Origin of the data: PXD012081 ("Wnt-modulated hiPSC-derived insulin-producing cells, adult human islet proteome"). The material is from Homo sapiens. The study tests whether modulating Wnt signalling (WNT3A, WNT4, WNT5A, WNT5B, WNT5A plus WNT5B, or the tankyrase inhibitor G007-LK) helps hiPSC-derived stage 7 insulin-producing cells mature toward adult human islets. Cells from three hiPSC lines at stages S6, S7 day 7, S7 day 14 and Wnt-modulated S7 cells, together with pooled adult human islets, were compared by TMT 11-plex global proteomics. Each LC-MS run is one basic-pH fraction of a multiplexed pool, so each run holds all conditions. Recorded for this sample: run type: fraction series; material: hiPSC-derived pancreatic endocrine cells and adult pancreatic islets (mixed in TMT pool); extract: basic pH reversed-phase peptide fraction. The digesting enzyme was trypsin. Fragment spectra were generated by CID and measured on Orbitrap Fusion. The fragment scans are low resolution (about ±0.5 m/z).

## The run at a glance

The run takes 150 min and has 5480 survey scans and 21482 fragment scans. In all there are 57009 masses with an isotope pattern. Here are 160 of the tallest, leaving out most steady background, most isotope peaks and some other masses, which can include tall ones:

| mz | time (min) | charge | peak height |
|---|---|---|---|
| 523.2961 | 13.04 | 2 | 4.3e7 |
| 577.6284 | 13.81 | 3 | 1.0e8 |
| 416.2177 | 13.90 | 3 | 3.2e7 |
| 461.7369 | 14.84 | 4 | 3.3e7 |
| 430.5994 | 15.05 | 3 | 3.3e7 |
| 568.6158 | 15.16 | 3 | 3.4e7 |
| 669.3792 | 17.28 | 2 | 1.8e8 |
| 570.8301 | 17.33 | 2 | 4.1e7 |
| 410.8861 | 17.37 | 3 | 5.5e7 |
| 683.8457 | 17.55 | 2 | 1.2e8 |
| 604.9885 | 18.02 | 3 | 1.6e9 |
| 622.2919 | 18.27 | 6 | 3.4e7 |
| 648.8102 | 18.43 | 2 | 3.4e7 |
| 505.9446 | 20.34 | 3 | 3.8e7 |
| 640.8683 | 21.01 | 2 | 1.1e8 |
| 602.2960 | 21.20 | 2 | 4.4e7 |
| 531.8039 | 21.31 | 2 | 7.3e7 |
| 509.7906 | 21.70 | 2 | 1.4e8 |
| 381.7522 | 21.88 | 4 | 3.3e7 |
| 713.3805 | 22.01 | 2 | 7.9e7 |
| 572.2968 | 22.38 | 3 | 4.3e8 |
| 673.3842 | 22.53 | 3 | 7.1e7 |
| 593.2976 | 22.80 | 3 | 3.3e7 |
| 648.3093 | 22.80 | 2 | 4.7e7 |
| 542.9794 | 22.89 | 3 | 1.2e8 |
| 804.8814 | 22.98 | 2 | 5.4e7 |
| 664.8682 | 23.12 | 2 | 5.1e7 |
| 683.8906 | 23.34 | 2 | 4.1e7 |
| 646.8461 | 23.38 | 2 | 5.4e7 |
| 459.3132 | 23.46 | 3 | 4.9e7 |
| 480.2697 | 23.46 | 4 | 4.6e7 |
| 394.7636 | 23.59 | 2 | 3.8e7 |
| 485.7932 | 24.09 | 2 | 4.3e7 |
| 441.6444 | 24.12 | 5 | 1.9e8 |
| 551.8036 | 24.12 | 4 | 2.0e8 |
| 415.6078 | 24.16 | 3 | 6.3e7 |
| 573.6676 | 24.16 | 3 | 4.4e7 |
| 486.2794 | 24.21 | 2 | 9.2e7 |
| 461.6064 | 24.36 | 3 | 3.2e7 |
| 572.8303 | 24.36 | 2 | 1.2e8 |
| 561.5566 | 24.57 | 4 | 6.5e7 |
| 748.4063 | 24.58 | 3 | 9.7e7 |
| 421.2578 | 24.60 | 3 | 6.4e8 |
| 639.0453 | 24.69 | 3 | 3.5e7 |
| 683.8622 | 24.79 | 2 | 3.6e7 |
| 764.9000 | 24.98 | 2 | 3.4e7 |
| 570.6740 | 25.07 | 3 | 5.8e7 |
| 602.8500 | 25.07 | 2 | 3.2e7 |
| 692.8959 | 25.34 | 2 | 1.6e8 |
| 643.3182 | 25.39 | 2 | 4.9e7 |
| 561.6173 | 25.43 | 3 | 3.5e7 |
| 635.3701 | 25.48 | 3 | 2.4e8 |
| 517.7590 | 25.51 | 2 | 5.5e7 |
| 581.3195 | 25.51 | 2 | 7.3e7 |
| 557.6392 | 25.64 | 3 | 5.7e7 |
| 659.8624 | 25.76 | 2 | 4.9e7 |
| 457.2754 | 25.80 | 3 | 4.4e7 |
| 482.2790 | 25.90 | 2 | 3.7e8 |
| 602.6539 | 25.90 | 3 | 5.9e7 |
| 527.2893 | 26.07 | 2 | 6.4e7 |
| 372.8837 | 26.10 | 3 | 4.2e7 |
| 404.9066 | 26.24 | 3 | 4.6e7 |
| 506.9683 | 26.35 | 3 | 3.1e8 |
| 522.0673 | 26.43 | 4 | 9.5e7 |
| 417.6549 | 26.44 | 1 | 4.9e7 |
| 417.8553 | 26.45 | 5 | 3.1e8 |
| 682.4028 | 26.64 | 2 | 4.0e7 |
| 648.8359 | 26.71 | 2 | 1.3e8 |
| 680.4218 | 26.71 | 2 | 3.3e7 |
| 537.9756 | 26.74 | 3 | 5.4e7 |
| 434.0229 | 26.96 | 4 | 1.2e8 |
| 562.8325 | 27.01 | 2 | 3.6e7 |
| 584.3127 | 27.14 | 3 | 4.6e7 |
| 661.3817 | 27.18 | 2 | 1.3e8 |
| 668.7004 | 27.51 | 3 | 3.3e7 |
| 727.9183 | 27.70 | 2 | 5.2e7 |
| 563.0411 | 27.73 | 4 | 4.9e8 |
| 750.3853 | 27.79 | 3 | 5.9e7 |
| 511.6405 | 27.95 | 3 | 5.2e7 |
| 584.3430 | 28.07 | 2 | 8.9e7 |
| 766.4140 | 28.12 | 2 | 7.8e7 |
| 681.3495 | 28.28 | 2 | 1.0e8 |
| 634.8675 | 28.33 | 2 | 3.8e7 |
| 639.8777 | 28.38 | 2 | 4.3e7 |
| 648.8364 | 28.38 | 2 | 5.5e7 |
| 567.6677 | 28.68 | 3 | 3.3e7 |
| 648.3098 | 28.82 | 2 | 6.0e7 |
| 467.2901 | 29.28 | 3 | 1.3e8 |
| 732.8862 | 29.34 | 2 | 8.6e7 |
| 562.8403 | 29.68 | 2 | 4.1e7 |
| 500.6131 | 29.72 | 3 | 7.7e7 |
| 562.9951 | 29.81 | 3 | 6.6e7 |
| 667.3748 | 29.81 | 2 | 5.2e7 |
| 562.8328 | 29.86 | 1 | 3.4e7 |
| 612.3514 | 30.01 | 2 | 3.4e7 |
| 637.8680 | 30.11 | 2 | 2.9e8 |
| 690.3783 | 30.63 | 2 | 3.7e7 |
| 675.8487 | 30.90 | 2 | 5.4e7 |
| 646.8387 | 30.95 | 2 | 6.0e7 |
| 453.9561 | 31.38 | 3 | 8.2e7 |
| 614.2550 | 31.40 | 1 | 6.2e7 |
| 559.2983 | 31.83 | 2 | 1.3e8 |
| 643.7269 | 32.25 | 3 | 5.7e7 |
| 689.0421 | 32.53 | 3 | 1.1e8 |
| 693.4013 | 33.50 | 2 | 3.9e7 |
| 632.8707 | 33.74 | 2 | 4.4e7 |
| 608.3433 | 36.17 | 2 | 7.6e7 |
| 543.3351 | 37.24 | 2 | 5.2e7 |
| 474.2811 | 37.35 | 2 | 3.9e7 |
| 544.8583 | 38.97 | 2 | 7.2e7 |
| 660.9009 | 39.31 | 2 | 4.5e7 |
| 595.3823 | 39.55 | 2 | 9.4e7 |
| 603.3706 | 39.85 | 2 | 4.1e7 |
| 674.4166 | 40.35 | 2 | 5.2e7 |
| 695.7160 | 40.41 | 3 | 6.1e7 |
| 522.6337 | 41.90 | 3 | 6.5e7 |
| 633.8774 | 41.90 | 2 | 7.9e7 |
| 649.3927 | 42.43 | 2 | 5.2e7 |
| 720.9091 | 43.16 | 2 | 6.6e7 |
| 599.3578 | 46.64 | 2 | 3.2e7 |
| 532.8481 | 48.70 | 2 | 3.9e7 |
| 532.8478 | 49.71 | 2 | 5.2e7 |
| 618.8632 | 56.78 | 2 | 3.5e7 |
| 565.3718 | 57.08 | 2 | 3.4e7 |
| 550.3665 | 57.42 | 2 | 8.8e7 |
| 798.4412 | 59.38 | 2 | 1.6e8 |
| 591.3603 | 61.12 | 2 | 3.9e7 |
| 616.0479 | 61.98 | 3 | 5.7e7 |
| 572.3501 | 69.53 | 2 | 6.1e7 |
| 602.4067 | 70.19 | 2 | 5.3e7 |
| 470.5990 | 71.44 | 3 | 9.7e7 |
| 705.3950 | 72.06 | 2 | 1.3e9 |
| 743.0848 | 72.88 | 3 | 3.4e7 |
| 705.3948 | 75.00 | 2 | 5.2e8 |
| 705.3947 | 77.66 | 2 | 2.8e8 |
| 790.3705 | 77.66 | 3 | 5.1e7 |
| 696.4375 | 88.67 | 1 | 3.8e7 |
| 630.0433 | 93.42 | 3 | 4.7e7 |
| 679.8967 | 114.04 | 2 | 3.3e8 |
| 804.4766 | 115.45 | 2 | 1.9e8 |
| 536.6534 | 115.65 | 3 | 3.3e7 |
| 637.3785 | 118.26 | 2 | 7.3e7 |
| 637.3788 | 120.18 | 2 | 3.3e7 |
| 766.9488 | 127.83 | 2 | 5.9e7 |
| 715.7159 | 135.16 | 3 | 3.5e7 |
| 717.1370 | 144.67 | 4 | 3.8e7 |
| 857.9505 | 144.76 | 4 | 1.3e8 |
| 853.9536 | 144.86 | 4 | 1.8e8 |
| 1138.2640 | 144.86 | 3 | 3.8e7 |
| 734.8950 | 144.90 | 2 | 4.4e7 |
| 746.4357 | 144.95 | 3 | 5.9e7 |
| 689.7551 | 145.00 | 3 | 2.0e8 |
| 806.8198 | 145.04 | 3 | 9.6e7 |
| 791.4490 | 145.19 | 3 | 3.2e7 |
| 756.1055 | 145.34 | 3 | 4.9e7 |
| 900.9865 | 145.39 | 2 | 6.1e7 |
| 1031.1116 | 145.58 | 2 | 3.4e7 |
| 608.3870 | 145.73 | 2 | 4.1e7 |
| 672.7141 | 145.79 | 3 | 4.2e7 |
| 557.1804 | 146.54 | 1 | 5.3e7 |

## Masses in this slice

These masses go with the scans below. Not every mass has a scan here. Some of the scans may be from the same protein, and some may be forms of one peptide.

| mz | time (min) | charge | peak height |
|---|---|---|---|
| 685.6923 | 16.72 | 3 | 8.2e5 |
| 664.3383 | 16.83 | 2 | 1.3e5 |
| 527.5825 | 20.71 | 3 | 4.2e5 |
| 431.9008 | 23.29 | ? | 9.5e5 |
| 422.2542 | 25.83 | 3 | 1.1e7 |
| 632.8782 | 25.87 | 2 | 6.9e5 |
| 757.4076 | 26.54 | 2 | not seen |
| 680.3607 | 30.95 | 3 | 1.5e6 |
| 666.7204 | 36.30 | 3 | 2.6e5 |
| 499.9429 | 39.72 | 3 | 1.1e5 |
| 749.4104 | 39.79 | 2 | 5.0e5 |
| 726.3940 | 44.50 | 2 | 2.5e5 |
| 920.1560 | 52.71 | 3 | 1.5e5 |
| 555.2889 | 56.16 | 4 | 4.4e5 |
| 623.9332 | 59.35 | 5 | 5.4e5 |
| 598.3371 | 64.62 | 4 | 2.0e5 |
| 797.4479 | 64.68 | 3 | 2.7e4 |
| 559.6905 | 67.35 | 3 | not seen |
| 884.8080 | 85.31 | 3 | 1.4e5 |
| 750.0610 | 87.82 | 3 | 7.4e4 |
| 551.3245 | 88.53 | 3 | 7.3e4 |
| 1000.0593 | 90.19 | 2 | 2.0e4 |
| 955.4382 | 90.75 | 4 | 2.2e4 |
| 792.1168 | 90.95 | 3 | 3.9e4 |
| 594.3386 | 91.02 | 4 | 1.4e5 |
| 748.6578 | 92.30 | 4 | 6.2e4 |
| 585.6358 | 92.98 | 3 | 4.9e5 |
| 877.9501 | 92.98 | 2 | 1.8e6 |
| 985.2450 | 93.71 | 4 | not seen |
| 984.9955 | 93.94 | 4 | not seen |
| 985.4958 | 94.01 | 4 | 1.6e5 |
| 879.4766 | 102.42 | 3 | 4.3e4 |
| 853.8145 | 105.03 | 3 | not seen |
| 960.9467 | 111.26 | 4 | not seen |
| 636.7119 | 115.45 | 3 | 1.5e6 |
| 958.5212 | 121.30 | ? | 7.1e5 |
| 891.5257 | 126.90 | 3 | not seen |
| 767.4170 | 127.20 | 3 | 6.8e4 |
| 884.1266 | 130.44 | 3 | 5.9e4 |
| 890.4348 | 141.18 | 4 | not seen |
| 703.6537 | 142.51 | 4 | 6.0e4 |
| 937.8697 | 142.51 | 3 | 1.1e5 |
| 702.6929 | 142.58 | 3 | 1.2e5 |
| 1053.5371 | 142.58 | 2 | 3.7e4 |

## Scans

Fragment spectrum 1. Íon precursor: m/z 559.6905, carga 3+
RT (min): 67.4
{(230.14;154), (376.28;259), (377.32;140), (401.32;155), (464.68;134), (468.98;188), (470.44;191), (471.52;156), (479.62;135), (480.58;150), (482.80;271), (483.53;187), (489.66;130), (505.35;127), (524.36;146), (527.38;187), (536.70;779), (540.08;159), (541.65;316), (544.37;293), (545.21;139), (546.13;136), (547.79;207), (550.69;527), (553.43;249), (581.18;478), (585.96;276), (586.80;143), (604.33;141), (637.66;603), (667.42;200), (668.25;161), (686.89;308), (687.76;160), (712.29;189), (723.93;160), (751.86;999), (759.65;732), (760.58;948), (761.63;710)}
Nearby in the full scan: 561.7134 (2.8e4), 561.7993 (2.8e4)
Ranked matches: not identified

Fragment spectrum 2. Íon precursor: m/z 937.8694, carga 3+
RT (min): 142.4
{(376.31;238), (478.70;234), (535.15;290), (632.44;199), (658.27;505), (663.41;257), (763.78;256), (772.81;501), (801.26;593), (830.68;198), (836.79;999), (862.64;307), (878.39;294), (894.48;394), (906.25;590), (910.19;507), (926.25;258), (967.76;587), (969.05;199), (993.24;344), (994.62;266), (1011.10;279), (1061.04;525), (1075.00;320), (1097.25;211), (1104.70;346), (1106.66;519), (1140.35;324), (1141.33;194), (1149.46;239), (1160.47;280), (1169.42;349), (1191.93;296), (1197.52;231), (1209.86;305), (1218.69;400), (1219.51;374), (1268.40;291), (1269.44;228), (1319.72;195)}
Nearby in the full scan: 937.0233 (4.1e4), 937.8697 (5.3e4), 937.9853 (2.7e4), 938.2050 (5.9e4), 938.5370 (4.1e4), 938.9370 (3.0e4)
Ranked matches:
  [TMT6plex]-K[TMT6plex]VAVVLMDTQGAFDSQSTVK[TMT6plex]: 0.99
Source protein: Atlastin-3 (ATL3, Q6DD88)
Peak annotations:
376.31 → y1
478.70 → b5++
535.15 → b6++
658.27 → a2
663.41 → y4
763.78 → b10-NH3++ or b10-H2O++
772.81 → b10++
801.26 → b11++
836.79 → b12++
878.39 → y6
910.19 → b13++
967.76 → b14++
993.24 → y7
1011.10 → b15++
1075.00 → b16++
1140.35 → y8
1141.33 → y8 isotope
1160.47 → b18-NH3++ or b18-H2O++
1169.42 → b18++
1218.69 → b19++
1268.40 → y10
1269.44 → y10 isotope

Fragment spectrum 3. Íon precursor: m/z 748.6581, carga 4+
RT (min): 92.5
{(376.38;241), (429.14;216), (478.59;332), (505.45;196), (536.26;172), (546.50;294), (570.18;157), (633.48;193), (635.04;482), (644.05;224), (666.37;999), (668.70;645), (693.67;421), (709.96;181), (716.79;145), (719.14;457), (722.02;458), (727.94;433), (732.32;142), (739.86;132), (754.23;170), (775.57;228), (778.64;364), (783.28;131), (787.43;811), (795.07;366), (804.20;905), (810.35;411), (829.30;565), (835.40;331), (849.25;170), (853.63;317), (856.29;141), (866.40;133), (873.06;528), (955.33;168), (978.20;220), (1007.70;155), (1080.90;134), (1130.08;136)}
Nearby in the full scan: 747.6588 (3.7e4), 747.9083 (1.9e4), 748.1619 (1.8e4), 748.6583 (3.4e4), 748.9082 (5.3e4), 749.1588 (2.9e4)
Ranked matches:
  [TMT6plex]-EANIQAVDSEVGLTK[TMT6plex]EDTQEK[TMT6plex]: 0.99
Source protein: STE20-like serine/threonine-protein kinase (SLK, Q9H2G2)
Peak annotations:
376.38 → y1
505.45 → y2
633.48 → y3
635.04 → b10-H2O++
644.05 → b10++
668.70 → y7++
693.67 → b11++
719.14 → y8++
722.02 → b12++
775.57 → y9++
778.64 → b13++
804.20 → y10++
829.30 → b14++
853.63 → y11++
1007.70 → b15++
1130.08 → b17++

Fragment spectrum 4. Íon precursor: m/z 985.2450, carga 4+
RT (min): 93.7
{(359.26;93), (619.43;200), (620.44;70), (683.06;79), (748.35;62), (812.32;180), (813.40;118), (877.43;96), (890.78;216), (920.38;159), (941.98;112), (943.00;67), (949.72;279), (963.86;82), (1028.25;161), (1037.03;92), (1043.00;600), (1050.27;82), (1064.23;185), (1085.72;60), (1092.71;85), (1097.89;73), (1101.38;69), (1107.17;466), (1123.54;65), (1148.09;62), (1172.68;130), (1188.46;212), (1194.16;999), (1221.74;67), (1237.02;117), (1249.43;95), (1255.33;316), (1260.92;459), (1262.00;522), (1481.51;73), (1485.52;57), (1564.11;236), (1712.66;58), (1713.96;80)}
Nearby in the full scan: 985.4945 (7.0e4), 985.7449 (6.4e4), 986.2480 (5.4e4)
Ranked matches:
  [TMT6plex]-EPNLEPMVEK[TMT6plex]QESENSC[Carbamidomethyl]N[Deamidated]K[TMT6plex]EEEPVFTR: 0.40
  [TMT6plex]-EPNLEPMVEK[TMT6plex]QESEN[Deamidated]SC[Carbamidomethyl]NK[TMT6plex]EEEPVFTR: 0.35
  [TMT6plex]-EPNLEPMVEK[TMT6plex]QESENSC[Carbamidomethyl]NK[TMT6plex]EEEPVFTR via the M+1 peak: 0.10
Source protein: Protein PRRC2C (PRRC2C, Q9Y520)
Peak annotations, assuming the first:
359.26 → b1
619.43 → y5
620.44 → y5 isotope
748.35 → y6
812.32 → b5
813.40 → b5 isotope
877.43 → y7
890.78 → y18+++
920.38 → y13++
941.98 → b12++
1028.25 → y15++
1037.03 → y22-H2O+++
1043.00 → y22+++
1050.27 → b14++
1064.23 → b21+++
1107.17 → b15++
1123.54 → y24+++
1148.09 → y17-H2O++
1172.68 → b24+++
1194.16 → y26+++
1255.33 → b26+++
1564.11 → y22++

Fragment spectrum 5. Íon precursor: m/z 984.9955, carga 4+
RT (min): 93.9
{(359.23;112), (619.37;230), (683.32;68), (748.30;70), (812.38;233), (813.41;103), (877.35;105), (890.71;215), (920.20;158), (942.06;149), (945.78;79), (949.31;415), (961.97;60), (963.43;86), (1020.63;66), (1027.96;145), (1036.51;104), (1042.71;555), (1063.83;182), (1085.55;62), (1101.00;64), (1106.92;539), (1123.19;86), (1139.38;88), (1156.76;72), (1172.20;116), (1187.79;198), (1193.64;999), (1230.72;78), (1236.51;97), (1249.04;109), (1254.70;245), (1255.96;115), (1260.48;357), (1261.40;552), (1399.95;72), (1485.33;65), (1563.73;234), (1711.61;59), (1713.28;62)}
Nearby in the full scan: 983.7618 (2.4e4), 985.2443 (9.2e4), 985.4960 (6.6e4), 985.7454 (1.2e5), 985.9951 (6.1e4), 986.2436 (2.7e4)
Ranked matches:
  [TMT6plex]-EPNLEPMVEK[TMT6plex]QESENSC[Carbamidomethyl]NK[TMT6plex]EEEPVFTR: 0.99
Source protein: Protein PRRC2C (PRRC2C, Q9Y520)
Peak annotations:
359.23 → b1
619.37 → y5
683.32 → b4
748.30 → y6
812.38 → b5
877.35 → y7
890.71 → y18+++
920.20 → y13++
942.06 → b12++
1027.96 → y15++
1042.71 → y22+++
1063.83 → b21+++
1085.55 → y23+++
1106.92 → b15++ or b22+++
1123.19 → y24+++
1139.38 → b8 or b23+++
1156.76 → y17++
1172.20 → b24+++
1187.79 → y26-H2O+++
1193.64 → y26+++
1230.72 → b17++
1399.95 → y19++
1563.73 → y22++

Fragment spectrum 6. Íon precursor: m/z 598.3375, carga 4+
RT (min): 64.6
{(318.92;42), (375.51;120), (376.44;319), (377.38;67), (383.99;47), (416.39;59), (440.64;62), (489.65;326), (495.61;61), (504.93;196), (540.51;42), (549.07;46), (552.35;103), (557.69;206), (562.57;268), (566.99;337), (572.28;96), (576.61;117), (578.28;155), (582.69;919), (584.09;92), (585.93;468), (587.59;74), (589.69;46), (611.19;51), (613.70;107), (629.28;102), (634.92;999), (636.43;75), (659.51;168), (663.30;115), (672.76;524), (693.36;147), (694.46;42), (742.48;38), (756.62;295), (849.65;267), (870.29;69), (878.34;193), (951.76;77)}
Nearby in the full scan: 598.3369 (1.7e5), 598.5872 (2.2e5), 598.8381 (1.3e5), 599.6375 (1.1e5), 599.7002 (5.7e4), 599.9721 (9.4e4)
Ranked matches:
  [TMT6plex]-GEVHNK[TMT6plex]PSGFWGM[Oxidation]IK[TMT6plex]: 0.99
Source protein: Golgi pH regulator A (GPR89A, B7ZAQ6)
Peak annotations:
318.92 → y3++
376.44 → y1
377.38 → y1 isotope
383.99 → b5++
416.39 → b2
440.64 → y5++
489.65 → y2
562.57 → b6++
566.99 → b11+++
585.93 → y8++ or b12+++
611.19 → b7++
636.43 → y3
659.51 → y13+++
672.76 → b14+++
693.36 → y4
694.46 → y4 isotope
756.62 → b10++
849.65 → b11++
870.29 → y11++
878.34 → b12++
951.76 → b13++

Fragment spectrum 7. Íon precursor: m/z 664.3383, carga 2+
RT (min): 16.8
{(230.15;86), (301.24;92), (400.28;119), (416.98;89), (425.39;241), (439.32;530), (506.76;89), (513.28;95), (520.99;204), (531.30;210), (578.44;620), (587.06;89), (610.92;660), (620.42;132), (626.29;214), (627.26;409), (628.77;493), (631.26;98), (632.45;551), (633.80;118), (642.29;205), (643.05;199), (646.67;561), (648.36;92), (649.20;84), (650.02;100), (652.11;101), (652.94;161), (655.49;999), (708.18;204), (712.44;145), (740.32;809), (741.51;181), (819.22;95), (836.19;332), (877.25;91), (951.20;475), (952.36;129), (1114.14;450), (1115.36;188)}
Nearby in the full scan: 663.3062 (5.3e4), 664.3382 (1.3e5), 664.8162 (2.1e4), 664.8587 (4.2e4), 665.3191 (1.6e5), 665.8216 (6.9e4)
Ranked matches:
  [TMT6plex]-STLEYSNER: 0.60
  something unlisted: 0.40
Source protein: ATP-binding cassette sub-family C member 8 (ABCC8, Q09428), if the peptide is right
Peak annotations:
400.28 → b2-H2O or y3-H2O
513.28 → b3-H2O
531.30 → b3
642.29 → b4-H2O
655.49 → p-H2O++

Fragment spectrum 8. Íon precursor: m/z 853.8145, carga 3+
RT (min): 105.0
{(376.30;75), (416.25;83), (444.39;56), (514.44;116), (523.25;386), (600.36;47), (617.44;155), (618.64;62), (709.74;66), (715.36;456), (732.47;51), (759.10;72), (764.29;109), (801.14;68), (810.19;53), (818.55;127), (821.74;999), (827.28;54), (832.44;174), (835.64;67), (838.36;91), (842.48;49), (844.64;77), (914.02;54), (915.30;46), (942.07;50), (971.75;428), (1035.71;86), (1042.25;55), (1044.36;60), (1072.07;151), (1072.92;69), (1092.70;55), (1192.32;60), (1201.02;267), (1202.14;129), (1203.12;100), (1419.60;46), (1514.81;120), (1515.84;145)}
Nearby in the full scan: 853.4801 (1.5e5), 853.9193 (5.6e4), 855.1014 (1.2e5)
Ranked matches:
  [TMT6plex]-ADK[TMT6plex]RDPEFVFYDQLK[TMT6plex] via the M+1 peak: 0.99
Source protein: BOS complex subunit NCLN (NCLN, Q969V3)
Peak annotations:
376.30 → y1
416.25 → b2
523.25 → b5++
600.36 → y3-NH3
617.44 → y3
618.64 → y3 isotope
715.36 → y13+++
732.47 → y4
759.10 → b9++
832.44 → b10++
914.02 → b11++
971.75 → b12++
1035.71 → b13++
1072.07 → y13++
1514.81 → y10

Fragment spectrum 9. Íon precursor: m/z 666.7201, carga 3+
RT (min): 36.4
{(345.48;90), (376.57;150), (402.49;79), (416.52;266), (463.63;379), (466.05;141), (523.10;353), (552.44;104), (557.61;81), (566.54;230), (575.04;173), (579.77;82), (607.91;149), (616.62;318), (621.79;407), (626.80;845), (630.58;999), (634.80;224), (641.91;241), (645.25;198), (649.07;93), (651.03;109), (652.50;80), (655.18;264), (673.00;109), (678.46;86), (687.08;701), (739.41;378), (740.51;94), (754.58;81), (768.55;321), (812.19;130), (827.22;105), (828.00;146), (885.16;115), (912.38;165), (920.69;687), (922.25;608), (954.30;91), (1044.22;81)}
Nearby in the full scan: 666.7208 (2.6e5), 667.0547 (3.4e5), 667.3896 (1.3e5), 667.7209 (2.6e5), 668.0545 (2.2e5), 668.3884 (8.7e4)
Ranked matches:
  [TMT6plex]-DK[TMT6plex]EVNSQLYSK[TMT6plex]: 0.99
Source protein: Probable phospholipid-transporting ATPase IIB (ATP9B, O43861)
Peak annotations:
345.48 → b1
376.57 → y1
416.52 → b3++
463.63 → y2
466.05 → b4++
523.10 → b5++
552.44 → y10+++
557.61 → b6-H2O++
566.54 → b6++
621.79 → b7-H2O++
626.80 → y3
630.58 → b7++
649.07 → y9++
687.08 → b8++
739.41 → y4
740.51 → y4 isotope
768.55 → b9++
812.19 → b10++

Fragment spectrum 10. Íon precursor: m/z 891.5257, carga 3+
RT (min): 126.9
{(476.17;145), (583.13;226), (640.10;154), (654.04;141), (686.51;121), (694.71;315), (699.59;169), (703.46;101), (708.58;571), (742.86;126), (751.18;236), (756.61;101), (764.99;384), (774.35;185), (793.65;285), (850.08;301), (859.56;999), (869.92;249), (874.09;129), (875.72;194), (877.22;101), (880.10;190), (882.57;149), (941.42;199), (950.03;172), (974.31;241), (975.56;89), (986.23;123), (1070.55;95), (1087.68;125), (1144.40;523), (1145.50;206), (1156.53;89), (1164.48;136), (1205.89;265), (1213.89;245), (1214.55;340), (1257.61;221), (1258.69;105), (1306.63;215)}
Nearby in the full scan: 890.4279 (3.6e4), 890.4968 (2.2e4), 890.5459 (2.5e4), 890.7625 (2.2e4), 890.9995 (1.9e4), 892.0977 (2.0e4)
Ranked matches:
  [TMT6plex]-K[TMT6plex]ILHVDNHIGISIAGLTADAR: 0.99
Source protein: Proteasome subunit alpha type-1 (PSMA1, P25786)
Peak annotations:
640.10 → b7++
703.46 → y7
708.58 → b8++
764.99 → b9++
774.35 → y8
793.65 → b10++
850.08 → b11++
950.03 → b13++
974.31 → y10
1070.55 → b16++
1087.68 → y11
1144.40 → y12
1145.50 → y12 isotope
1156.53 → b18++
1164.48 → b6
1214.55 → b19++
1257.61 → y13
1258.69 → y13 isotope

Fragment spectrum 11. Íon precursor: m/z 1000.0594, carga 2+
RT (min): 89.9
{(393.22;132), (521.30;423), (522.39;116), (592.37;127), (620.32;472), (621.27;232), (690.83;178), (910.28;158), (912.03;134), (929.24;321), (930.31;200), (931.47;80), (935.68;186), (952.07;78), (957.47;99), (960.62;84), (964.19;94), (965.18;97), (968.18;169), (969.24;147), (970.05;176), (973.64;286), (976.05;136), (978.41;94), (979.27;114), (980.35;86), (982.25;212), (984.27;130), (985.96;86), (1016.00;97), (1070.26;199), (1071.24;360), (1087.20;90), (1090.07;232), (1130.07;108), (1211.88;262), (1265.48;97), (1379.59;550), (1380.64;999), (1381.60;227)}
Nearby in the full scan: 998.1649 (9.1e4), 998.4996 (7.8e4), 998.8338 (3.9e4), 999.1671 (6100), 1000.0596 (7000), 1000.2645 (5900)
Ranked matches:
  [TMT6plex]-YQVPPDC[Carbamidomethyl]PPLVQK[TMT6plex]: 0.90
Source protein: Beta-mannosidase (MANBA, O00462)
Peak annotations:
393.22 → b1
521.30 → b2
522.39 → b2 isotope
592.37 → a3
620.32 → b3
621.27 → b3 isotope
910.28 → y6
929.24 → b6
930.31 → b6 isotope
1070.26 → y7
1265.48 → b9-H2O or y9-NH3
1379.59 → y10

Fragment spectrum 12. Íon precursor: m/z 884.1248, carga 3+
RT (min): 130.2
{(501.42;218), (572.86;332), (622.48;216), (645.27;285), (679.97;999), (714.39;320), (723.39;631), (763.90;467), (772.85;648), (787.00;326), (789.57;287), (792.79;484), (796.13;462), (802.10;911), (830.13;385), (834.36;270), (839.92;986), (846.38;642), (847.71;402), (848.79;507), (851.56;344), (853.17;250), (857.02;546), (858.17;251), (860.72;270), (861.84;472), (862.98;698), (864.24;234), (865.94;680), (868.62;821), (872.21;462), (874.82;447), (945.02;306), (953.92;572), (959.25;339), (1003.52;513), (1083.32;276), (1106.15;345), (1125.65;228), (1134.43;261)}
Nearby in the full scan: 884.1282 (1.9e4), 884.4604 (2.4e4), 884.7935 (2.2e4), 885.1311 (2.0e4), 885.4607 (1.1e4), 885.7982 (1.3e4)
Ranked matches:
  [TMT6plex]-K[TMT6plex]VNAEGSVDSVFSQVC[Carbamidomethyl]THLD: 0.99
Source protein: Adenylate kinase isoenzyme 1 (AK1, P00568)
Peak annotations:
572.86 → b7++
622.48 → b8++
645.27 → y5
679.97 → b9++
723.39 → b10++
772.85 → b11++
802.10 → b18+++
839.92 → b19+++
846.38 → b12++
872.21 → y7
953.92 → b14++
959.25 → y8
1003.52 → b15++
1083.32 → b16++
1106.15 → y9
1134.43 → b17++

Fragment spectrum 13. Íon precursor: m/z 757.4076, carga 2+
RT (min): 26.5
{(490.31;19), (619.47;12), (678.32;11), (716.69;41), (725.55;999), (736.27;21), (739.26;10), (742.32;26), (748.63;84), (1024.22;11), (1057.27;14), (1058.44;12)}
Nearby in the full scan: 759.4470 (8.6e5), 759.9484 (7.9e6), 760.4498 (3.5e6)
Ranked matches:
  [TMT6plex]-GQSM[Oxidation]FVENK[TMT6plex]: 0.90
Source protein: G-protein coupled receptor family C group 5 member C (GPRC5C, Q9NQ84)
Peak annotations:
490.31 → y2
748.63 → p-H2O++

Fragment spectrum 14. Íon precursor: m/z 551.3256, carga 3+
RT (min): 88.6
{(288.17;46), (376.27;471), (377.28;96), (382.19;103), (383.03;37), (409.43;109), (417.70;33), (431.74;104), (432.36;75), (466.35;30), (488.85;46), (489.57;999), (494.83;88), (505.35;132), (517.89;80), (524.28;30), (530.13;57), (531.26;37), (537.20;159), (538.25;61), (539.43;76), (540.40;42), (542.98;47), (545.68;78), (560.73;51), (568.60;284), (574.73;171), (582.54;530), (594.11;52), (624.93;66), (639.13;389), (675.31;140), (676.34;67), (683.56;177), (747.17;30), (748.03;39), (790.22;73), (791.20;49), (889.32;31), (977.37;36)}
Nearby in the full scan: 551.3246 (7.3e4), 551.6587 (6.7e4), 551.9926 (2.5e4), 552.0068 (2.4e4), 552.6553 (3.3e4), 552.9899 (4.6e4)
Ranked matches:
  [TMT6plex]-VHAPEVDWIK[TMT6plex]: 0.99
Source protein: Retrotransposon-like protein 1 (RTL1, A6NKG5)
Peak annotations:
376.27 → y1
377.28 → y1 isotope
382.19 → b5++
431.74 → b6++
466.35 → b2
489.57 → b7++
537.20 → b3
538.25 → b3 isotope
582.54 → b8++
639.13 → b9++
675.31 → y3
676.34 → y3 isotope
790.22 → y4
889.32 → y5
977.37 → b7

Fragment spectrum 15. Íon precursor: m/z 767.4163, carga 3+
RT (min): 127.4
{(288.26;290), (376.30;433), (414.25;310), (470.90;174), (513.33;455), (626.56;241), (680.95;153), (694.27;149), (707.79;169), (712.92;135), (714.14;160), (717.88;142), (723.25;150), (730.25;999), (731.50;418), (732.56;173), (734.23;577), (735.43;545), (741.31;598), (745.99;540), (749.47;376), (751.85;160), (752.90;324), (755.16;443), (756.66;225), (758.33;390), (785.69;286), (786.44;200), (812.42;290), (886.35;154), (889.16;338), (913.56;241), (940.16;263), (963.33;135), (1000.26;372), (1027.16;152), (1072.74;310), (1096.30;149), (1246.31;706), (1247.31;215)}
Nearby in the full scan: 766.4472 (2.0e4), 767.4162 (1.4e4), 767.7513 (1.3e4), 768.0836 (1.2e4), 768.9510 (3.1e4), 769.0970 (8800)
Ranked matches:
  [TMT6plex]-TGNLDPLSC[Carbamidomethyl]ISTADLHK[TMT6plex]: 0.99
Source protein: Mediator of RNA polymerase II transcription subunit 13 (MED13, Q9UHV7)
Peak annotations:
376.30 → y1
470.90 → b7++
513.33 → y2
626.56 → y3
680.95 → y10++
694.27 → b11++
723.25 → y4-H2O
730.25 → b5
741.31 → y4
785.69 → y12++
812.42 → y5
913.56 → y6
963.33 → b16++
1000.26 → y7

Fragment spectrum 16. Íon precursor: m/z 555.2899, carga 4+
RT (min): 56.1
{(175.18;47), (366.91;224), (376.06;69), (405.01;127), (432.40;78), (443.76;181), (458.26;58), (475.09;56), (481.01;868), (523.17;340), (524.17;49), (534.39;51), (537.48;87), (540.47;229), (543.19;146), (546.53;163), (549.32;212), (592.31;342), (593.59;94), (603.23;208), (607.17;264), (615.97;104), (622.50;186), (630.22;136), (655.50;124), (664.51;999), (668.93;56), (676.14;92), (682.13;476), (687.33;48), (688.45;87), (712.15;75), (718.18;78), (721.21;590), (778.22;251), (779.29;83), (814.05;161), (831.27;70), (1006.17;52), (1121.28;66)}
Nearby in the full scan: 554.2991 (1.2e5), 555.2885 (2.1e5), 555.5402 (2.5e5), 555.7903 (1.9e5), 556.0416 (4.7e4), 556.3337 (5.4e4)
Ranked matches:
  [TMT6plex]-FSQWLDDHPSEK[TMT6plex]DR: 0.99
Source protein: Conserved oligomeric Golgi complex subunit 5 (COG5, Q9UP83)
Peak annotations:
175.18 → y1
366.91 → y7+++
405.01 → y8+++
432.40 → y5++
481.01 → y10+++ or y6++
540.47 → y7-H2O++
543.19 → y11+++
549.32 → y7++
592.31 → b3
607.17 → y8++
630.22 → b8++ or y3-NH3
655.50 → y9-H2O++
664.51 → y9++
682.13 → b13+++
721.21 → y10++
778.22 → b4
779.29 → b4 isotope
814.05 → y11++

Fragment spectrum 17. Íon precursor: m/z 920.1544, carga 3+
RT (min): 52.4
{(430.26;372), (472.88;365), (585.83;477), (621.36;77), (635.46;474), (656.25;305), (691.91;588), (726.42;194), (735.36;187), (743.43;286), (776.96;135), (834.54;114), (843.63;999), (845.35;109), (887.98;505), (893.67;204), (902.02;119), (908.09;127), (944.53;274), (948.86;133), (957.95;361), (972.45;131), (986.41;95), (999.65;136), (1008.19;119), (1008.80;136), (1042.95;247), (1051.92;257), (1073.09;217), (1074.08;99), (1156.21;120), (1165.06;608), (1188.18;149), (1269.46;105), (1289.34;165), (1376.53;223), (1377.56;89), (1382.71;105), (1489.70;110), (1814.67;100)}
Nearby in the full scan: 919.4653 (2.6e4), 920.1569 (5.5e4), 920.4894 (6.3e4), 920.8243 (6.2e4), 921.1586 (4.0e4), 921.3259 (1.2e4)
Ranked matches:
  [TMT6plex]-EK[TMT6plex]VEPEVLSTDTQTSPEPGTR: 0.98
Source protein: Lysine-specific demethylase 5A (KDM5A, P29375)
Peak annotations:
430.26 → y4
472.88 → b4++
585.83 → b6++
635.46 → b7++
656.25 → y6
691.91 → b8++
726.42 → b9-H2O++ or y7-NH3
735.36 → b9++
743.43 → y7
776.96 → b10-H2O++
834.54 → b11-H2O++
843.63 → b11++
893.67 → b12++
908.09 → y17++
944.53 → b4
948.86 → b13-H2O++
957.95 → b13++
972.45 → y9 or y18++
999.65 → b14-H2O++
1008.80 → b14++
1042.95 → b15-H2O++
1051.92 → b15++
1156.21 → b17-H2O++
1165.06 → b17++
1269.46 → b7
1289.34 → y12
1376.53 → y13
1377.56 → y13 isotope
1382.71 → b8
1489.70 → y14
1814.67 → y17

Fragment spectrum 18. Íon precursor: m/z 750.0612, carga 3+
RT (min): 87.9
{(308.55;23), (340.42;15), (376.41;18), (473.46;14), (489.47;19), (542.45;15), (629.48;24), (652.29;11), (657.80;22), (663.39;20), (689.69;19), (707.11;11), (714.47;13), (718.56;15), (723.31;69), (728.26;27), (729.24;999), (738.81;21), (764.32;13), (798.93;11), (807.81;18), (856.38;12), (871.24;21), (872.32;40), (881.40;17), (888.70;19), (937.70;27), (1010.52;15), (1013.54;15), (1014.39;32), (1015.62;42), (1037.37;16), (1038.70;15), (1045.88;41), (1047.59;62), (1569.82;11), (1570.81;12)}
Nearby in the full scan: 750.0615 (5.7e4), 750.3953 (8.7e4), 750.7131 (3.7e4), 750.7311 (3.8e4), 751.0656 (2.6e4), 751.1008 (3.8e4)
Ranked matches:
  [TMT6plex]-NEGVIEFVSYSDM[Oxidation]K[TMT6plex]R: 0.90
Source protein: Serine/arginine-rich splicing factor 4 (SRSF4, Q08170)
Peak annotations:
629.48 → b4
728.26 → b11++
871.24 → b6

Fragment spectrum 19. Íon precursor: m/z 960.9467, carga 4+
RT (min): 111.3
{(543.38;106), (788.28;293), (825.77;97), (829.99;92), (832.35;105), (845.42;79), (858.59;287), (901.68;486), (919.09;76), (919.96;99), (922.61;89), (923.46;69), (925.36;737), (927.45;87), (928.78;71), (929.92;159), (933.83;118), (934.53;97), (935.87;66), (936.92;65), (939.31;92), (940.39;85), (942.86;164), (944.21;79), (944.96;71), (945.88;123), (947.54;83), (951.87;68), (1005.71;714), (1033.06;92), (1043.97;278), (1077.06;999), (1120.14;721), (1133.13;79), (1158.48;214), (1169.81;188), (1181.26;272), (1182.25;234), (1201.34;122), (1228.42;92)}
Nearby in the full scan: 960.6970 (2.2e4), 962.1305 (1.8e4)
Ranked matches: no reliable match

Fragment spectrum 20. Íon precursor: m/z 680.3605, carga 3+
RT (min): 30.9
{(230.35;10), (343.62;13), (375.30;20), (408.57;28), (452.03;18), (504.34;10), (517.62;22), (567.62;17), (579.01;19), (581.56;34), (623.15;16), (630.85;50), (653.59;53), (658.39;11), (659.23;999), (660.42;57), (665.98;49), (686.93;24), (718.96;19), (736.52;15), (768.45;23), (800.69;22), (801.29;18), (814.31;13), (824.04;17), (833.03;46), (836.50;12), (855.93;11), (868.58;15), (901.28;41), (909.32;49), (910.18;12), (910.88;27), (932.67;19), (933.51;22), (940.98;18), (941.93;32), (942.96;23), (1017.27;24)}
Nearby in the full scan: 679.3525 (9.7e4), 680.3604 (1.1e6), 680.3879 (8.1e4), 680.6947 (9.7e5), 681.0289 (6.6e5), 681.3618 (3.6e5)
Ranked matches:
  [TMT6plex]-VK[TMT6plex]ESMQM[Oxidation]QVEAER: 0.80
  [TMT6plex]-VK[TMT6plex]ESM[Oxidation]QMQVEAER: 0.10
Same sequence; the site is what is uncertain.
Source protein: Stomatin-like protein 2, mitochondrial (STOML2, Q9UJZ1)
Peak annotations, assuming the first:
408.57 → b3++
581.56 → b6++
768.45 → b9++
833.03 → b10++

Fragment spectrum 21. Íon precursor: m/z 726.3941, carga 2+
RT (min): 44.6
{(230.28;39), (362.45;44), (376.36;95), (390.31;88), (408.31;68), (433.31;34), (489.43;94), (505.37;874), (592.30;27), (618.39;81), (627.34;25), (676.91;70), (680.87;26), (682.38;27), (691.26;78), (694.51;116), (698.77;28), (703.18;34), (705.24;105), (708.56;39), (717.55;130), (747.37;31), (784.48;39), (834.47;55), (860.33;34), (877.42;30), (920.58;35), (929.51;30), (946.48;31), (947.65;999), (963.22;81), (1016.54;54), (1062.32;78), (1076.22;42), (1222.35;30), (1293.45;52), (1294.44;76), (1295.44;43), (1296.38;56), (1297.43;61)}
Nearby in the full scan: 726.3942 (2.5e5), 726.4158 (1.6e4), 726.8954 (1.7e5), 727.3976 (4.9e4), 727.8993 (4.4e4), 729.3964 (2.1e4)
Ranked matches:
  [TMT6plex]-C[Carbamidomethyl]N[Deamidated]SLEEIK[TMT6plex]: 0.99
Source protein: Spectrin alpha chain, non-erythrocytic 1 (SPTAN1, Q13813)
Peak annotations:
362.45 → a1
376.36 → y1
390.31 → b1
489.43 → y2
505.37 → b2
592.30 → b3
618.39 → y3
705.24 → b4
717.55 → p-H2O++
747.37 → y4
834.47 → b5
929.51 → y6-H2O
946.48 → b6-NH3
947.65 → y6
963.22 → b6

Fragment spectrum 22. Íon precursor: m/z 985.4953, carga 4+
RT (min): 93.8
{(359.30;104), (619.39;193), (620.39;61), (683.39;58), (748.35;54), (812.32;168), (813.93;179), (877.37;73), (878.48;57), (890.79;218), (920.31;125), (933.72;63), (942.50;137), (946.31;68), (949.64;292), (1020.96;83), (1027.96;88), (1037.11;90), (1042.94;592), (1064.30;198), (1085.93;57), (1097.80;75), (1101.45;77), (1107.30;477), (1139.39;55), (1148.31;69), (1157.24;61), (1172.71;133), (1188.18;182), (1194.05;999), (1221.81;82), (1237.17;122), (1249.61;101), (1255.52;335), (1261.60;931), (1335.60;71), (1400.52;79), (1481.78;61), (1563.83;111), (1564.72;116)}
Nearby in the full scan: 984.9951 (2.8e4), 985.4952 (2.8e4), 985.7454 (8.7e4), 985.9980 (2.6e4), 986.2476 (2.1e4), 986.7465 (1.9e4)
Ranked matches:
  [TMT6plex]-EPNLEPMVEK[TMT6plex]QESENSC[Carbamidomethyl]NK[TMT6plex]EEEPVFTR via the M+2 peak: 0.35
  [TMT6plex]-EPNLEPMVEK[TMT6plex]Q[Deamidated]ESENSC[Carbamidomethyl]NK[TMT6plex]EEEPVFTR via the M+1 peak: 0.30
  [TMT6plex]-EPNLEPMVEK[TMT6plex]QESEN[Deamidated]SC[Carbamidomethyl]NK[TMT6plex]EEEPVFTR via the M+1 peak: 0.20
  [TMT6plex]-EPNLEPMVEK[TMT6plex]QESENSC[Carbamidomethyl]N[Deamidated]K[TMT6plex]EEEPVFTR via the M+1 peak: 0.10
A deamidated peptide is hard to tell from a heavier isotope of the unmodified one.
Source protein: Protein PRRC2C (PRRC2C, Q9Y520)
Peak annotations, assuming the first:
359.30 → b1
619.39 → y5
620.39 → y5 isotope
683.39 → b4
748.35 → y6
812.32 → b5
813.93 → b10++
890.79 → y18+++
920.31 → y13++
933.72 → y19+++
942.50 → b12++
1020.96 → b20+++
1027.96 → y15++
1042.94 → y22+++
1064.30 → b21+++
1085.93 → y23+++
1107.30 → b15++
1172.71 → b24+++
1194.05 → y26+++
1221.81 → b17-H2O++
1335.60 → y18++

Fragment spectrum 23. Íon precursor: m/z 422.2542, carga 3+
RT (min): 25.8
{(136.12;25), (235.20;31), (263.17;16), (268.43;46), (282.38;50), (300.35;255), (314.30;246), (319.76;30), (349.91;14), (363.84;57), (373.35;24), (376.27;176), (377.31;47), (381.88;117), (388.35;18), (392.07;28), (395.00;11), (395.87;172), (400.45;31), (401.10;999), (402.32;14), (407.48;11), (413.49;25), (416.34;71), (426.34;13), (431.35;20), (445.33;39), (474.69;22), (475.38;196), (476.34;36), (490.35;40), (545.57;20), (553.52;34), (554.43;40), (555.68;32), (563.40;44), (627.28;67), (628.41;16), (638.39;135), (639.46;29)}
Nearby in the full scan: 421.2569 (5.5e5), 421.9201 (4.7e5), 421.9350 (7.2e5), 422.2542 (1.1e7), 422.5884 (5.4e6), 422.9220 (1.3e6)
Ranked matches:
  [TMT6plex]-FHLVVHQR: 0.95
Source protein: Zinc finger protein 300 (ZNF300, Q96RE9)
Peak annotations:
314.30 → b3++
319.76 → y5++
363.84 → b4++
376.27 → y6++
413.49 → b5++
627.28 → b3
628.41 → b3 isotope
638.39 → y5
639.46 → y5 isotope

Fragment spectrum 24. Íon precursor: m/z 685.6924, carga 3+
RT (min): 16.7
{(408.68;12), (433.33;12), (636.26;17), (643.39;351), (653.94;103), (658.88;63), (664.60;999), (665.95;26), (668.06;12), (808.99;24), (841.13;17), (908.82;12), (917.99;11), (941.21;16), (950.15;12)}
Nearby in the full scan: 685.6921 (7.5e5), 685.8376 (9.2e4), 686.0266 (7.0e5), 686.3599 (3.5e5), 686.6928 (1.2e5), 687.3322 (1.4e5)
Ranked matches:
  [TMT6plex]-VK[TMT6plex]ESM[Oxidation]QM[Oxidation]QVEAER: 0.90
Source protein: Stomatin-like protein 2, mitochondrial (STOML2, Q9UJZ1)
Peak annotations:
653.94 → b7-H2O++

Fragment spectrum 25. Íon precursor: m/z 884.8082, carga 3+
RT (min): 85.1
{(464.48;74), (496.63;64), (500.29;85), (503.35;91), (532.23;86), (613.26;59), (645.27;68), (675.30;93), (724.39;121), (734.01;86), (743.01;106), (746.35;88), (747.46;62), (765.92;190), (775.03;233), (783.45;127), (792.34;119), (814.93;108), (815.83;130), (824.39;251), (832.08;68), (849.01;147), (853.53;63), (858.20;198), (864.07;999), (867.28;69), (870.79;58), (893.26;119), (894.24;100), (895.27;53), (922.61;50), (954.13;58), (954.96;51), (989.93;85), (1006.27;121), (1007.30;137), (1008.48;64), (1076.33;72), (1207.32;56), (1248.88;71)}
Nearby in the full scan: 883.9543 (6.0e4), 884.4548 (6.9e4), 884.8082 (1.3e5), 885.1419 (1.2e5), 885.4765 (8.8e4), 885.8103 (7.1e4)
Ranked matches:
  [TMT6plex]-K[TMT6plex]M[Oxidation]QEAPESATVIFAGDTNLR: 0.99
Source protein: Tyrosyl-DNA phosphodiesterase 2 (TDP2, O95551)
Peak annotations:
503.35 → y4
532.23 → b5++
675.30 → y6
746.35 → y7
814.93 → b11-H2O++
824.39 → b11++
893.26 → y8
954.13 → b13++
989.93 → b14++
1006.27 → y9

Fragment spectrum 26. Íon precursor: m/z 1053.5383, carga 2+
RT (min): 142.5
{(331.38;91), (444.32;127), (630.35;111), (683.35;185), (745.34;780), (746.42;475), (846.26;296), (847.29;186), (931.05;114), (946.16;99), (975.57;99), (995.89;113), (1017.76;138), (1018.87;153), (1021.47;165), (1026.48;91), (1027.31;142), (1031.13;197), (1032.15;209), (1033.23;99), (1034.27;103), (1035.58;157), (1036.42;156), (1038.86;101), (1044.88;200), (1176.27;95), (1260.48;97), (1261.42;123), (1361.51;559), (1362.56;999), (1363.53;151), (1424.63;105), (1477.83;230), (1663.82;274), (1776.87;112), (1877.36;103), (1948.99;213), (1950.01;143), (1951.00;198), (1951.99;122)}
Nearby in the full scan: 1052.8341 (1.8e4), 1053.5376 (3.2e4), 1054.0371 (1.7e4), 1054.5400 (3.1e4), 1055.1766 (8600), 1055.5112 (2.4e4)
Ranked matches:
  [TMT6plex]-TIWDGEETVYC[Carbamidomethyl]FK[TMT6plex]: 0.99
Source protein: Homeobox protein SIX5 (SIX5, Q8N196) (or a close relative)
Peak annotations:
331.38 → b1
444.32 → b2
630.35 → b3
683.35 → y3
745.34 → b4
746.42 → b4 isotope
846.26 → y4
847.29 → y4 isotope
1260.48 → b9
1361.51 → y9

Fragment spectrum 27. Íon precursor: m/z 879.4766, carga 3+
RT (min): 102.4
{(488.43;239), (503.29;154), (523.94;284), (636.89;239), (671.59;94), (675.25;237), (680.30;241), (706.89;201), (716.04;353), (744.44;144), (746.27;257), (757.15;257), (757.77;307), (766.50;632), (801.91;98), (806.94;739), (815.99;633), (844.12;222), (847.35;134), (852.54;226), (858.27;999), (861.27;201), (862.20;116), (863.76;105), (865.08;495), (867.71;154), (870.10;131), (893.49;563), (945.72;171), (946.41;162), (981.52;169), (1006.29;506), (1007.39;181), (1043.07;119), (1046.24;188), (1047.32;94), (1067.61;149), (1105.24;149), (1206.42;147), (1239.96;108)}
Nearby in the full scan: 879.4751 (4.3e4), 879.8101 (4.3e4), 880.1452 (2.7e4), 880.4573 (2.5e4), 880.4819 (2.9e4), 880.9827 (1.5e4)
Against scan 25, the neutral mass is about 15.99 Da lighter. Shared peaks include scan 25's y4, y6, y7, y8 and y9. Shifted by that mass, divided by the ion's charge: scan 25's b5++ to 523.94, b11++ to 815.99, b13++ to 946.41, b14++ to 981.52.
Ranked matches:
  [TMT6plex]-K[TMT6plex]MQEAPESATVIFAGDTNLR: 0.99
Source protein: Tyrosyl-DNA phosphodiesterase 2 (TDP2, O95551)
Peak annotations:
488.43 → b4++
503.29 → y4
523.94 → b5++
636.89 → b7++
675.25 → y6
680.30 → b8++
716.04 → b9++
746.27 → y7
766.50 → b10++
806.94 → b11-H2O++
815.99 → b11++
893.49 → y8
946.41 → b13++
981.52 → b14++
1006.29 → y9
1007.39 → y9 isotope
1067.61 → b16++
1206.42 → y11

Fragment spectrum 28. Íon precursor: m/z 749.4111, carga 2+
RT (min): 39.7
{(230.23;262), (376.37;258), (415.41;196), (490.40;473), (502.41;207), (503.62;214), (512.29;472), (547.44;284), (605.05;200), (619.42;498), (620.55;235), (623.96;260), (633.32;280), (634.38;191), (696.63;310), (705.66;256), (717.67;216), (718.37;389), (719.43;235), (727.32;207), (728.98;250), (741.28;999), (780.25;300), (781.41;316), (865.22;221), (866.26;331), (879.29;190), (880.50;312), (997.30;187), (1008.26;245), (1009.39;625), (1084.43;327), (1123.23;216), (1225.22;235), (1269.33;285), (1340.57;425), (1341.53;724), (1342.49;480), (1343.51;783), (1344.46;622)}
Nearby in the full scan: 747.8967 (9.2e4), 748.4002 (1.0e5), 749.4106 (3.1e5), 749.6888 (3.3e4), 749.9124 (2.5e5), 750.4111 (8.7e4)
Ranked matches:
  [TMT6plex]-GQSMFVENK[TMT6plex]: 0.99
Source protein: G-protein coupled receptor family C group 5 member C (GPRC5C, Q9NQ84)
Peak annotations:
376.37 → y1
415.41 → b2
490.40 → y2
502.41 → b3
619.42 → y3
620.55 → y3 isotope
633.32 → b4
718.37 → y4
719.43 → y4 isotope
741.28 → p-NH3++
780.25 → b5
865.22 → y5
879.29 → b6

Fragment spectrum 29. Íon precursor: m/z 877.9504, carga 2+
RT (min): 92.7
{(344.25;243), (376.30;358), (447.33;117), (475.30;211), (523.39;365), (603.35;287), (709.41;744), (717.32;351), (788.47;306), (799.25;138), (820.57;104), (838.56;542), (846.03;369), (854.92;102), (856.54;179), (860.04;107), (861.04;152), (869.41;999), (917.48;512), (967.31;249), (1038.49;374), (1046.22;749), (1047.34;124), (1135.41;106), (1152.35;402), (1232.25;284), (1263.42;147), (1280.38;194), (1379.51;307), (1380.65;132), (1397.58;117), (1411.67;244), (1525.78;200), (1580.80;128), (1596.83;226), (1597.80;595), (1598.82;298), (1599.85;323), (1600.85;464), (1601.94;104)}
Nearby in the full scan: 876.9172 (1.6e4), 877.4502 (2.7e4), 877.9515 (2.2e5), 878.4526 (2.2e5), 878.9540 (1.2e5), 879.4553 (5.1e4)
Ranked matches:
  [TMT6plex]-NMQNAEEWFK[TMT6plex]: 0.99
Source protein: Neurofilament light polypeptide (NEFL, P07196)
Peak annotations:
344.25 → b1
376.30 → y1
447.33 → a2
475.30 → b2
523.39 → y2
603.35 → b3
709.41 → y3
717.32 → b4
788.47 → b5
820.57 → y4-H2O
838.56 → y4
869.41 → p-H2O++
917.48 → b6
967.31 → y5
1038.49 → y6
1046.22 → b7
1047.34 → b7 isotope
1135.41 → y7-NH3
1152.35 → y7
1280.38 → y8
1379.51 → b9
1380.65 → b9 isotope
1411.67 → y9

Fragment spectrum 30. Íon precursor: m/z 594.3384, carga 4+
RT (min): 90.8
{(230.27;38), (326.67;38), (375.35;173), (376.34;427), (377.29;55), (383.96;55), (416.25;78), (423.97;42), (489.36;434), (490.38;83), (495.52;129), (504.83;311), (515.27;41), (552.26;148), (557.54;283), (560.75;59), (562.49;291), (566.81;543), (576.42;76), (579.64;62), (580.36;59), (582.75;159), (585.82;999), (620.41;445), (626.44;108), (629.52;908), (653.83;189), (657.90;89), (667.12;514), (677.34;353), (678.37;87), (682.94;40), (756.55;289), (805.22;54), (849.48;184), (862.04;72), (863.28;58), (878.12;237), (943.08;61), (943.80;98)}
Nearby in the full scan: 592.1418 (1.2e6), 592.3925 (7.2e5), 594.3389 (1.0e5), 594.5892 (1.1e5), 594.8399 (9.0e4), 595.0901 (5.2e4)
Relative to scan 6, this peptide measures about 16.00 Da lighter. The peaks in common include scan 6's b5++, b6++, b10++, b11++, b11+++, b12++, y1 and y2. Shifted by that mass, divided by the ion's charge: that scan's b13++ to 943.80, b14+++ to 667.12, y3 to 620.41, y4 to 677.34, y11++ to 862.04.
Ranked matches:
  [TMT6plex]-GEVHNK[TMT6plex]PSGFWGMIK[TMT6plex]: 0.99
Source protein: Golgi pH regulator A (GPR89A, B7ZAQ6)
Peak annotations:
326.67 → b4++
376.34 → y1
377.29 → y1 isotope
383.96 → b5++
416.25 → b2
489.36 → y2
490.38 → y2 isotope
504.83 → b10+++
515.27 → b3
562.49 → b6++
566.81 → b11+++
585.82 → b12+++
620.41 → y3
626.44 → y9++
629.52 → b13+++
653.83 → y13+++
667.12 → b14+++
677.34 → y4
678.37 → y4 isotope
682.94 → b9++
756.55 → b10++
805.22 → y10++
849.48 → b11++
862.04 → y11++
878.12 → b12++
943.80 → b13++

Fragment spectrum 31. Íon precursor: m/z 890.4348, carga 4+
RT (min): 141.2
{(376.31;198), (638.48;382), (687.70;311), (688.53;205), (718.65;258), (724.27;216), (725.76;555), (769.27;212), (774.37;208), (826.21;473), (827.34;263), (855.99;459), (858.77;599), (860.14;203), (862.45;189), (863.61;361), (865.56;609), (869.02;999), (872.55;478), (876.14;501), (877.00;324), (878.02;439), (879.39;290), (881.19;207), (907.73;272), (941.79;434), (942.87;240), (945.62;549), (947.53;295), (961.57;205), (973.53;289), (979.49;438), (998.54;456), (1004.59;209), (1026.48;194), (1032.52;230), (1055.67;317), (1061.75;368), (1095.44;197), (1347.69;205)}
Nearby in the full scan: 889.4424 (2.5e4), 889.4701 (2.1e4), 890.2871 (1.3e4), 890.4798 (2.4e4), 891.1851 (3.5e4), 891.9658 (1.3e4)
Ranked matches:
  [TMT6plex]-AHVYC[Carbamidomethyl]EGNDVYDVMLNQTNLQFNNNK[TMT6plex]: 0.90
Source protein: Poly [ADP-ribose] polymerase 2 (PARP2, Q9UGN5)
Peak annotations:
376.31 → y1
638.48 → b9++
687.70 → b10++
718.65 → y4
769.27 → b11++
865.56 → y5
941.79 → b14++
961.57 → a6
998.54 → b15++
1055.67 → b16++
1347.69 → b21++

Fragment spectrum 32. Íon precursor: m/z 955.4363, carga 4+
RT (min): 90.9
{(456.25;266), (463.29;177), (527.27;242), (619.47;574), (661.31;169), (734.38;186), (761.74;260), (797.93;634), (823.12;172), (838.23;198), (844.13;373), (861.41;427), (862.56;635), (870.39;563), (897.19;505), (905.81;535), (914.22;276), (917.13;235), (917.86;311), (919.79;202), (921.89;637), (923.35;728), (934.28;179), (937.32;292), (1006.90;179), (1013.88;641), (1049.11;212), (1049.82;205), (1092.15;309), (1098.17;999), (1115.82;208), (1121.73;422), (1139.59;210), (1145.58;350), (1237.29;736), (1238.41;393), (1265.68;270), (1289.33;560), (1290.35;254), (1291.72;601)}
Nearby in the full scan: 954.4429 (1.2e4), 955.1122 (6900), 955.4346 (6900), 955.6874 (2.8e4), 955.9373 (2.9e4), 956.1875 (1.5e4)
Ranked matches:
  [Acetyl]-AAAEAANC[Carbamidomethyl]IM[Oxidation]EVSC[Carbamidomethyl]GQAESSEK[TMT6plex]PNAEDM[Oxidation]TSK[TMT6plex]: 0.99
Source protein: Isoform 3 of Protein arginine N-methyltransferase 1 (PRMT1, Q99873-3) (or a close relative)
Peak annotations:
456.25 → b5
463.29 → y2
527.27 → b6
761.74 → y17+++
844.13 → y19+++
861.41 → b16++
862.56 → y11++
897.19 → b17++ or b9-NH3
905.81 → y12++
914.22 → b9
937.32 → y6-H2O
1006.90 → y23+++
1013.88 → y14++
1049.82 → y15++
1098.17 → y25+++
1121.73 → y26+++
1145.58 → y27+++
1237.29 → y9
1238.41 → y9 isotope
1265.68 → y19++
1289.33 → b12
1290.35 → b12 isotope
1291.72 → b22++

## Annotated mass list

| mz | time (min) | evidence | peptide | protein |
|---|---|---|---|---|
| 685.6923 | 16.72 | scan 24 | [TMT6plex]-VK[TMT6plex]ESM[Oxidation]QM[Oxidation]QVEAER | STOML2 |
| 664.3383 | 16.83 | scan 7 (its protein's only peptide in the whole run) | [TMT6plex]-STLEYSNER (uncertain) | ABCC8, if the peptide is right (rests on one peptide) |
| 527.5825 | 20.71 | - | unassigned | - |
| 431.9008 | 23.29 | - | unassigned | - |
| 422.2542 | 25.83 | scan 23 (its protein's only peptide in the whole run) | [TMT6plex]-FHLVVHQR | ZNF300 (rests on one peptide) |
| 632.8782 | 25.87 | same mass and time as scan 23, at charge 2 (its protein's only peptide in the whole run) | [TMT6plex]-FHLVVHQR | ZNF300 (rests on one peptide) |
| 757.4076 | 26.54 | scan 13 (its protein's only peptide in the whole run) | [TMT6plex]-GQSM[Oxidation]FVENK[TMT6plex] | GPRC5C (rests on one peptide) |
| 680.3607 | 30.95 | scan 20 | [TMT6plex]-VK[TMT6plex]ESMQM[Oxidation]QVEAER (site uncertain) | STOML2 |
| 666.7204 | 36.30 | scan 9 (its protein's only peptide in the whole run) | [TMT6plex]-DK[TMT6plex]EVNSQLYSK[TMT6plex] | ATP9B (rests on one peptide) |
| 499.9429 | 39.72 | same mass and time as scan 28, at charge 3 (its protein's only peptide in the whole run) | [TMT6plex]-GQSMFVENK[TMT6plex] | GPRC5C (rests on one peptide) |
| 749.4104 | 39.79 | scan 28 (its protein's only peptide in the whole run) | [TMT6plex]-GQSMFVENK[TMT6plex] | GPRC5C (rests on one peptide) |
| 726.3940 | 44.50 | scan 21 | [TMT6plex]-C[Carbamidomethyl]N[Deamidated]SLEEIK[TMT6plex] | SPTAN1 |
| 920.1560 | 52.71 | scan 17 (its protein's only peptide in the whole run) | [TMT6plex]-EK[TMT6plex]VEPEVLSTDTQTSPEPGTR | KDM5A (rests on one peptide) |
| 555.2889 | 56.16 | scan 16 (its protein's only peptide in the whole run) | [TMT6plex]-FSQWLDDHPSEK[TMT6plex]DR | COG5 (rests on one peptide) |
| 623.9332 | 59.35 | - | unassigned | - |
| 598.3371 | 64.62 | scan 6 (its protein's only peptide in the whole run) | [TMT6plex]-GEVHNK[TMT6plex]PSGFWGM[Oxidation]IK[TMT6plex] | GPR89A (rests on one peptide) |
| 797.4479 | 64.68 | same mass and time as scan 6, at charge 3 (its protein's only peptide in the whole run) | [TMT6plex]-GEVHNK[TMT6plex]PSGFWGM[Oxidation]IK[TMT6plex] | GPR89A (rests on one peptide) |
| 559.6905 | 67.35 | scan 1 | unassigned | - |
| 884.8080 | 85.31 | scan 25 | [TMT6plex]-K[TMT6plex]M[Oxidation]QEAPESATVIFAGDTNLR | TDP2 |
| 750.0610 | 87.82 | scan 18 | [TMT6plex]-NEGVIEFVSYSDM[Oxidation]K[TMT6plex]R | SRSF4 |
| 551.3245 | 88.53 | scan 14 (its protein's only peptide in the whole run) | [TMT6plex]-VHAPEVDWIK[TMT6plex] | RTL1 (rests on one peptide) |
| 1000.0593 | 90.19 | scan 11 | [TMT6plex]-YQVPPDC[Carbamidomethyl]PPLVQK[TMT6plex] | MANBA |
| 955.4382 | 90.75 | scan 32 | [Acetyl]-AAAEAANC[Carbamidomethyl]IM[Oxidation]EVSC[Carbamidomethyl]GQAESSEK[TMT6plex]PNAEDM[Oxidation]TSK[TMT6plex] | PRMT1 (or a close relative) |
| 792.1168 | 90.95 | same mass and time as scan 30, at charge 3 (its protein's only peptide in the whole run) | [TMT6plex]-GEVHNK[TMT6plex]PSGFWGMIK[TMT6plex] | GPR89A (rests on one peptide) |
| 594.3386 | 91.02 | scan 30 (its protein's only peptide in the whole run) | [TMT6plex]-GEVHNK[TMT6plex]PSGFWGMIK[TMT6plex] | GPR89A (rests on one peptide) |
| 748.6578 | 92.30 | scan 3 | [TMT6plex]-EANIQAVDSEVGLTK[TMT6plex]EDTQEK[TMT6plex] | SLK |
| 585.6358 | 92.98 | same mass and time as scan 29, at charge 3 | [TMT6plex]-NMQNAEEWFK[TMT6plex] | NEFL |
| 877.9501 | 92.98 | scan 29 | [TMT6plex]-NMQNAEEWFK[TMT6plex] | NEFL |
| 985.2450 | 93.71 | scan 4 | [TMT6plex]-EPNLEPMVEK[TMT6plex]QESENSC[Carbamidomethyl]N[Deamidated]K[TMT6plex]EEEPVFTR (modification uncertain) | PRRC2C |
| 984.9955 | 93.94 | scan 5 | [TMT6plex]-EPNLEPMVEK[TMT6plex]QESENSC[Carbamidomethyl]NK[TMT6plex]EEEPVFTR | PRRC2C |
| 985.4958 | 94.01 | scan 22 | [TMT6plex]-EPNLEPMVEK[TMT6plex]QESENSC[Carbamidomethyl]NK[TMT6plex]EEEPVFTR via the M+2 peak (uncertain) | PRRC2C |
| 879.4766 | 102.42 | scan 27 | [TMT6plex]-K[TMT6plex]MQEAPESATVIFAGDTNLR | TDP2 |
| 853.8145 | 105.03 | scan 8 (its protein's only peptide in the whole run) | [TMT6plex]-ADK[TMT6plex]RDPEFVFYDQLK[TMT6plex] via the M+1 peak | NCLN (rests on one peptide) |
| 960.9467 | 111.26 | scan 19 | unassigned | - |
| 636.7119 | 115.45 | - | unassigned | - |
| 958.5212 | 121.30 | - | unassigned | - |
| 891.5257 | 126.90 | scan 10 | [TMT6plex]-K[TMT6plex]ILHVDNHIGISIAGLTADAR | PSMA1 |
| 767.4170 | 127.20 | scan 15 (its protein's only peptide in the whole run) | [TMT6plex]-TGNLDPLSC[Carbamidomethyl]ISTADLHK[TMT6plex] | MED13 (rests on one peptide) |
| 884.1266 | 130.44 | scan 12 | [TMT6plex]-K[TMT6plex]VNAEGSVDSVFSQVC[Carbamidomethyl]THLD | AK1 |
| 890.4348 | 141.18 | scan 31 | [TMT6plex]-AHVYC[Carbamidomethyl]EGNDVYDVMLNQTNLQFNNNK[TMT6plex] | PARP2 |
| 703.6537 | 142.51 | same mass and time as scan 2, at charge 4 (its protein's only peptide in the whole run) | [TMT6plex]-K[TMT6plex]VAVVLMDTQGAFDSQSTVK[TMT6plex] | ATL3 (rests on one peptide) |
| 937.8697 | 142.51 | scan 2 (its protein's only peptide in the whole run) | [TMT6plex]-K[TMT6plex]VAVVLMDTQGAFDSQSTVK[TMT6plex] | ATL3 (rests on one peptide) |
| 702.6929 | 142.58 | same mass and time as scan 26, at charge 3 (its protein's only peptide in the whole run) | [TMT6plex]-TIWDGEETVYC[Carbamidomethyl]FK[TMT6plex] | SIX5 (or a close relative) (rests on one peptide) |
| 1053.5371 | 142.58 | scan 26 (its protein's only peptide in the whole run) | [TMT6plex]-TIWDGEETVYC[Carbamidomethyl]FK[TMT6plex] | SIX5 (or a close relative) (rests on one peptide) |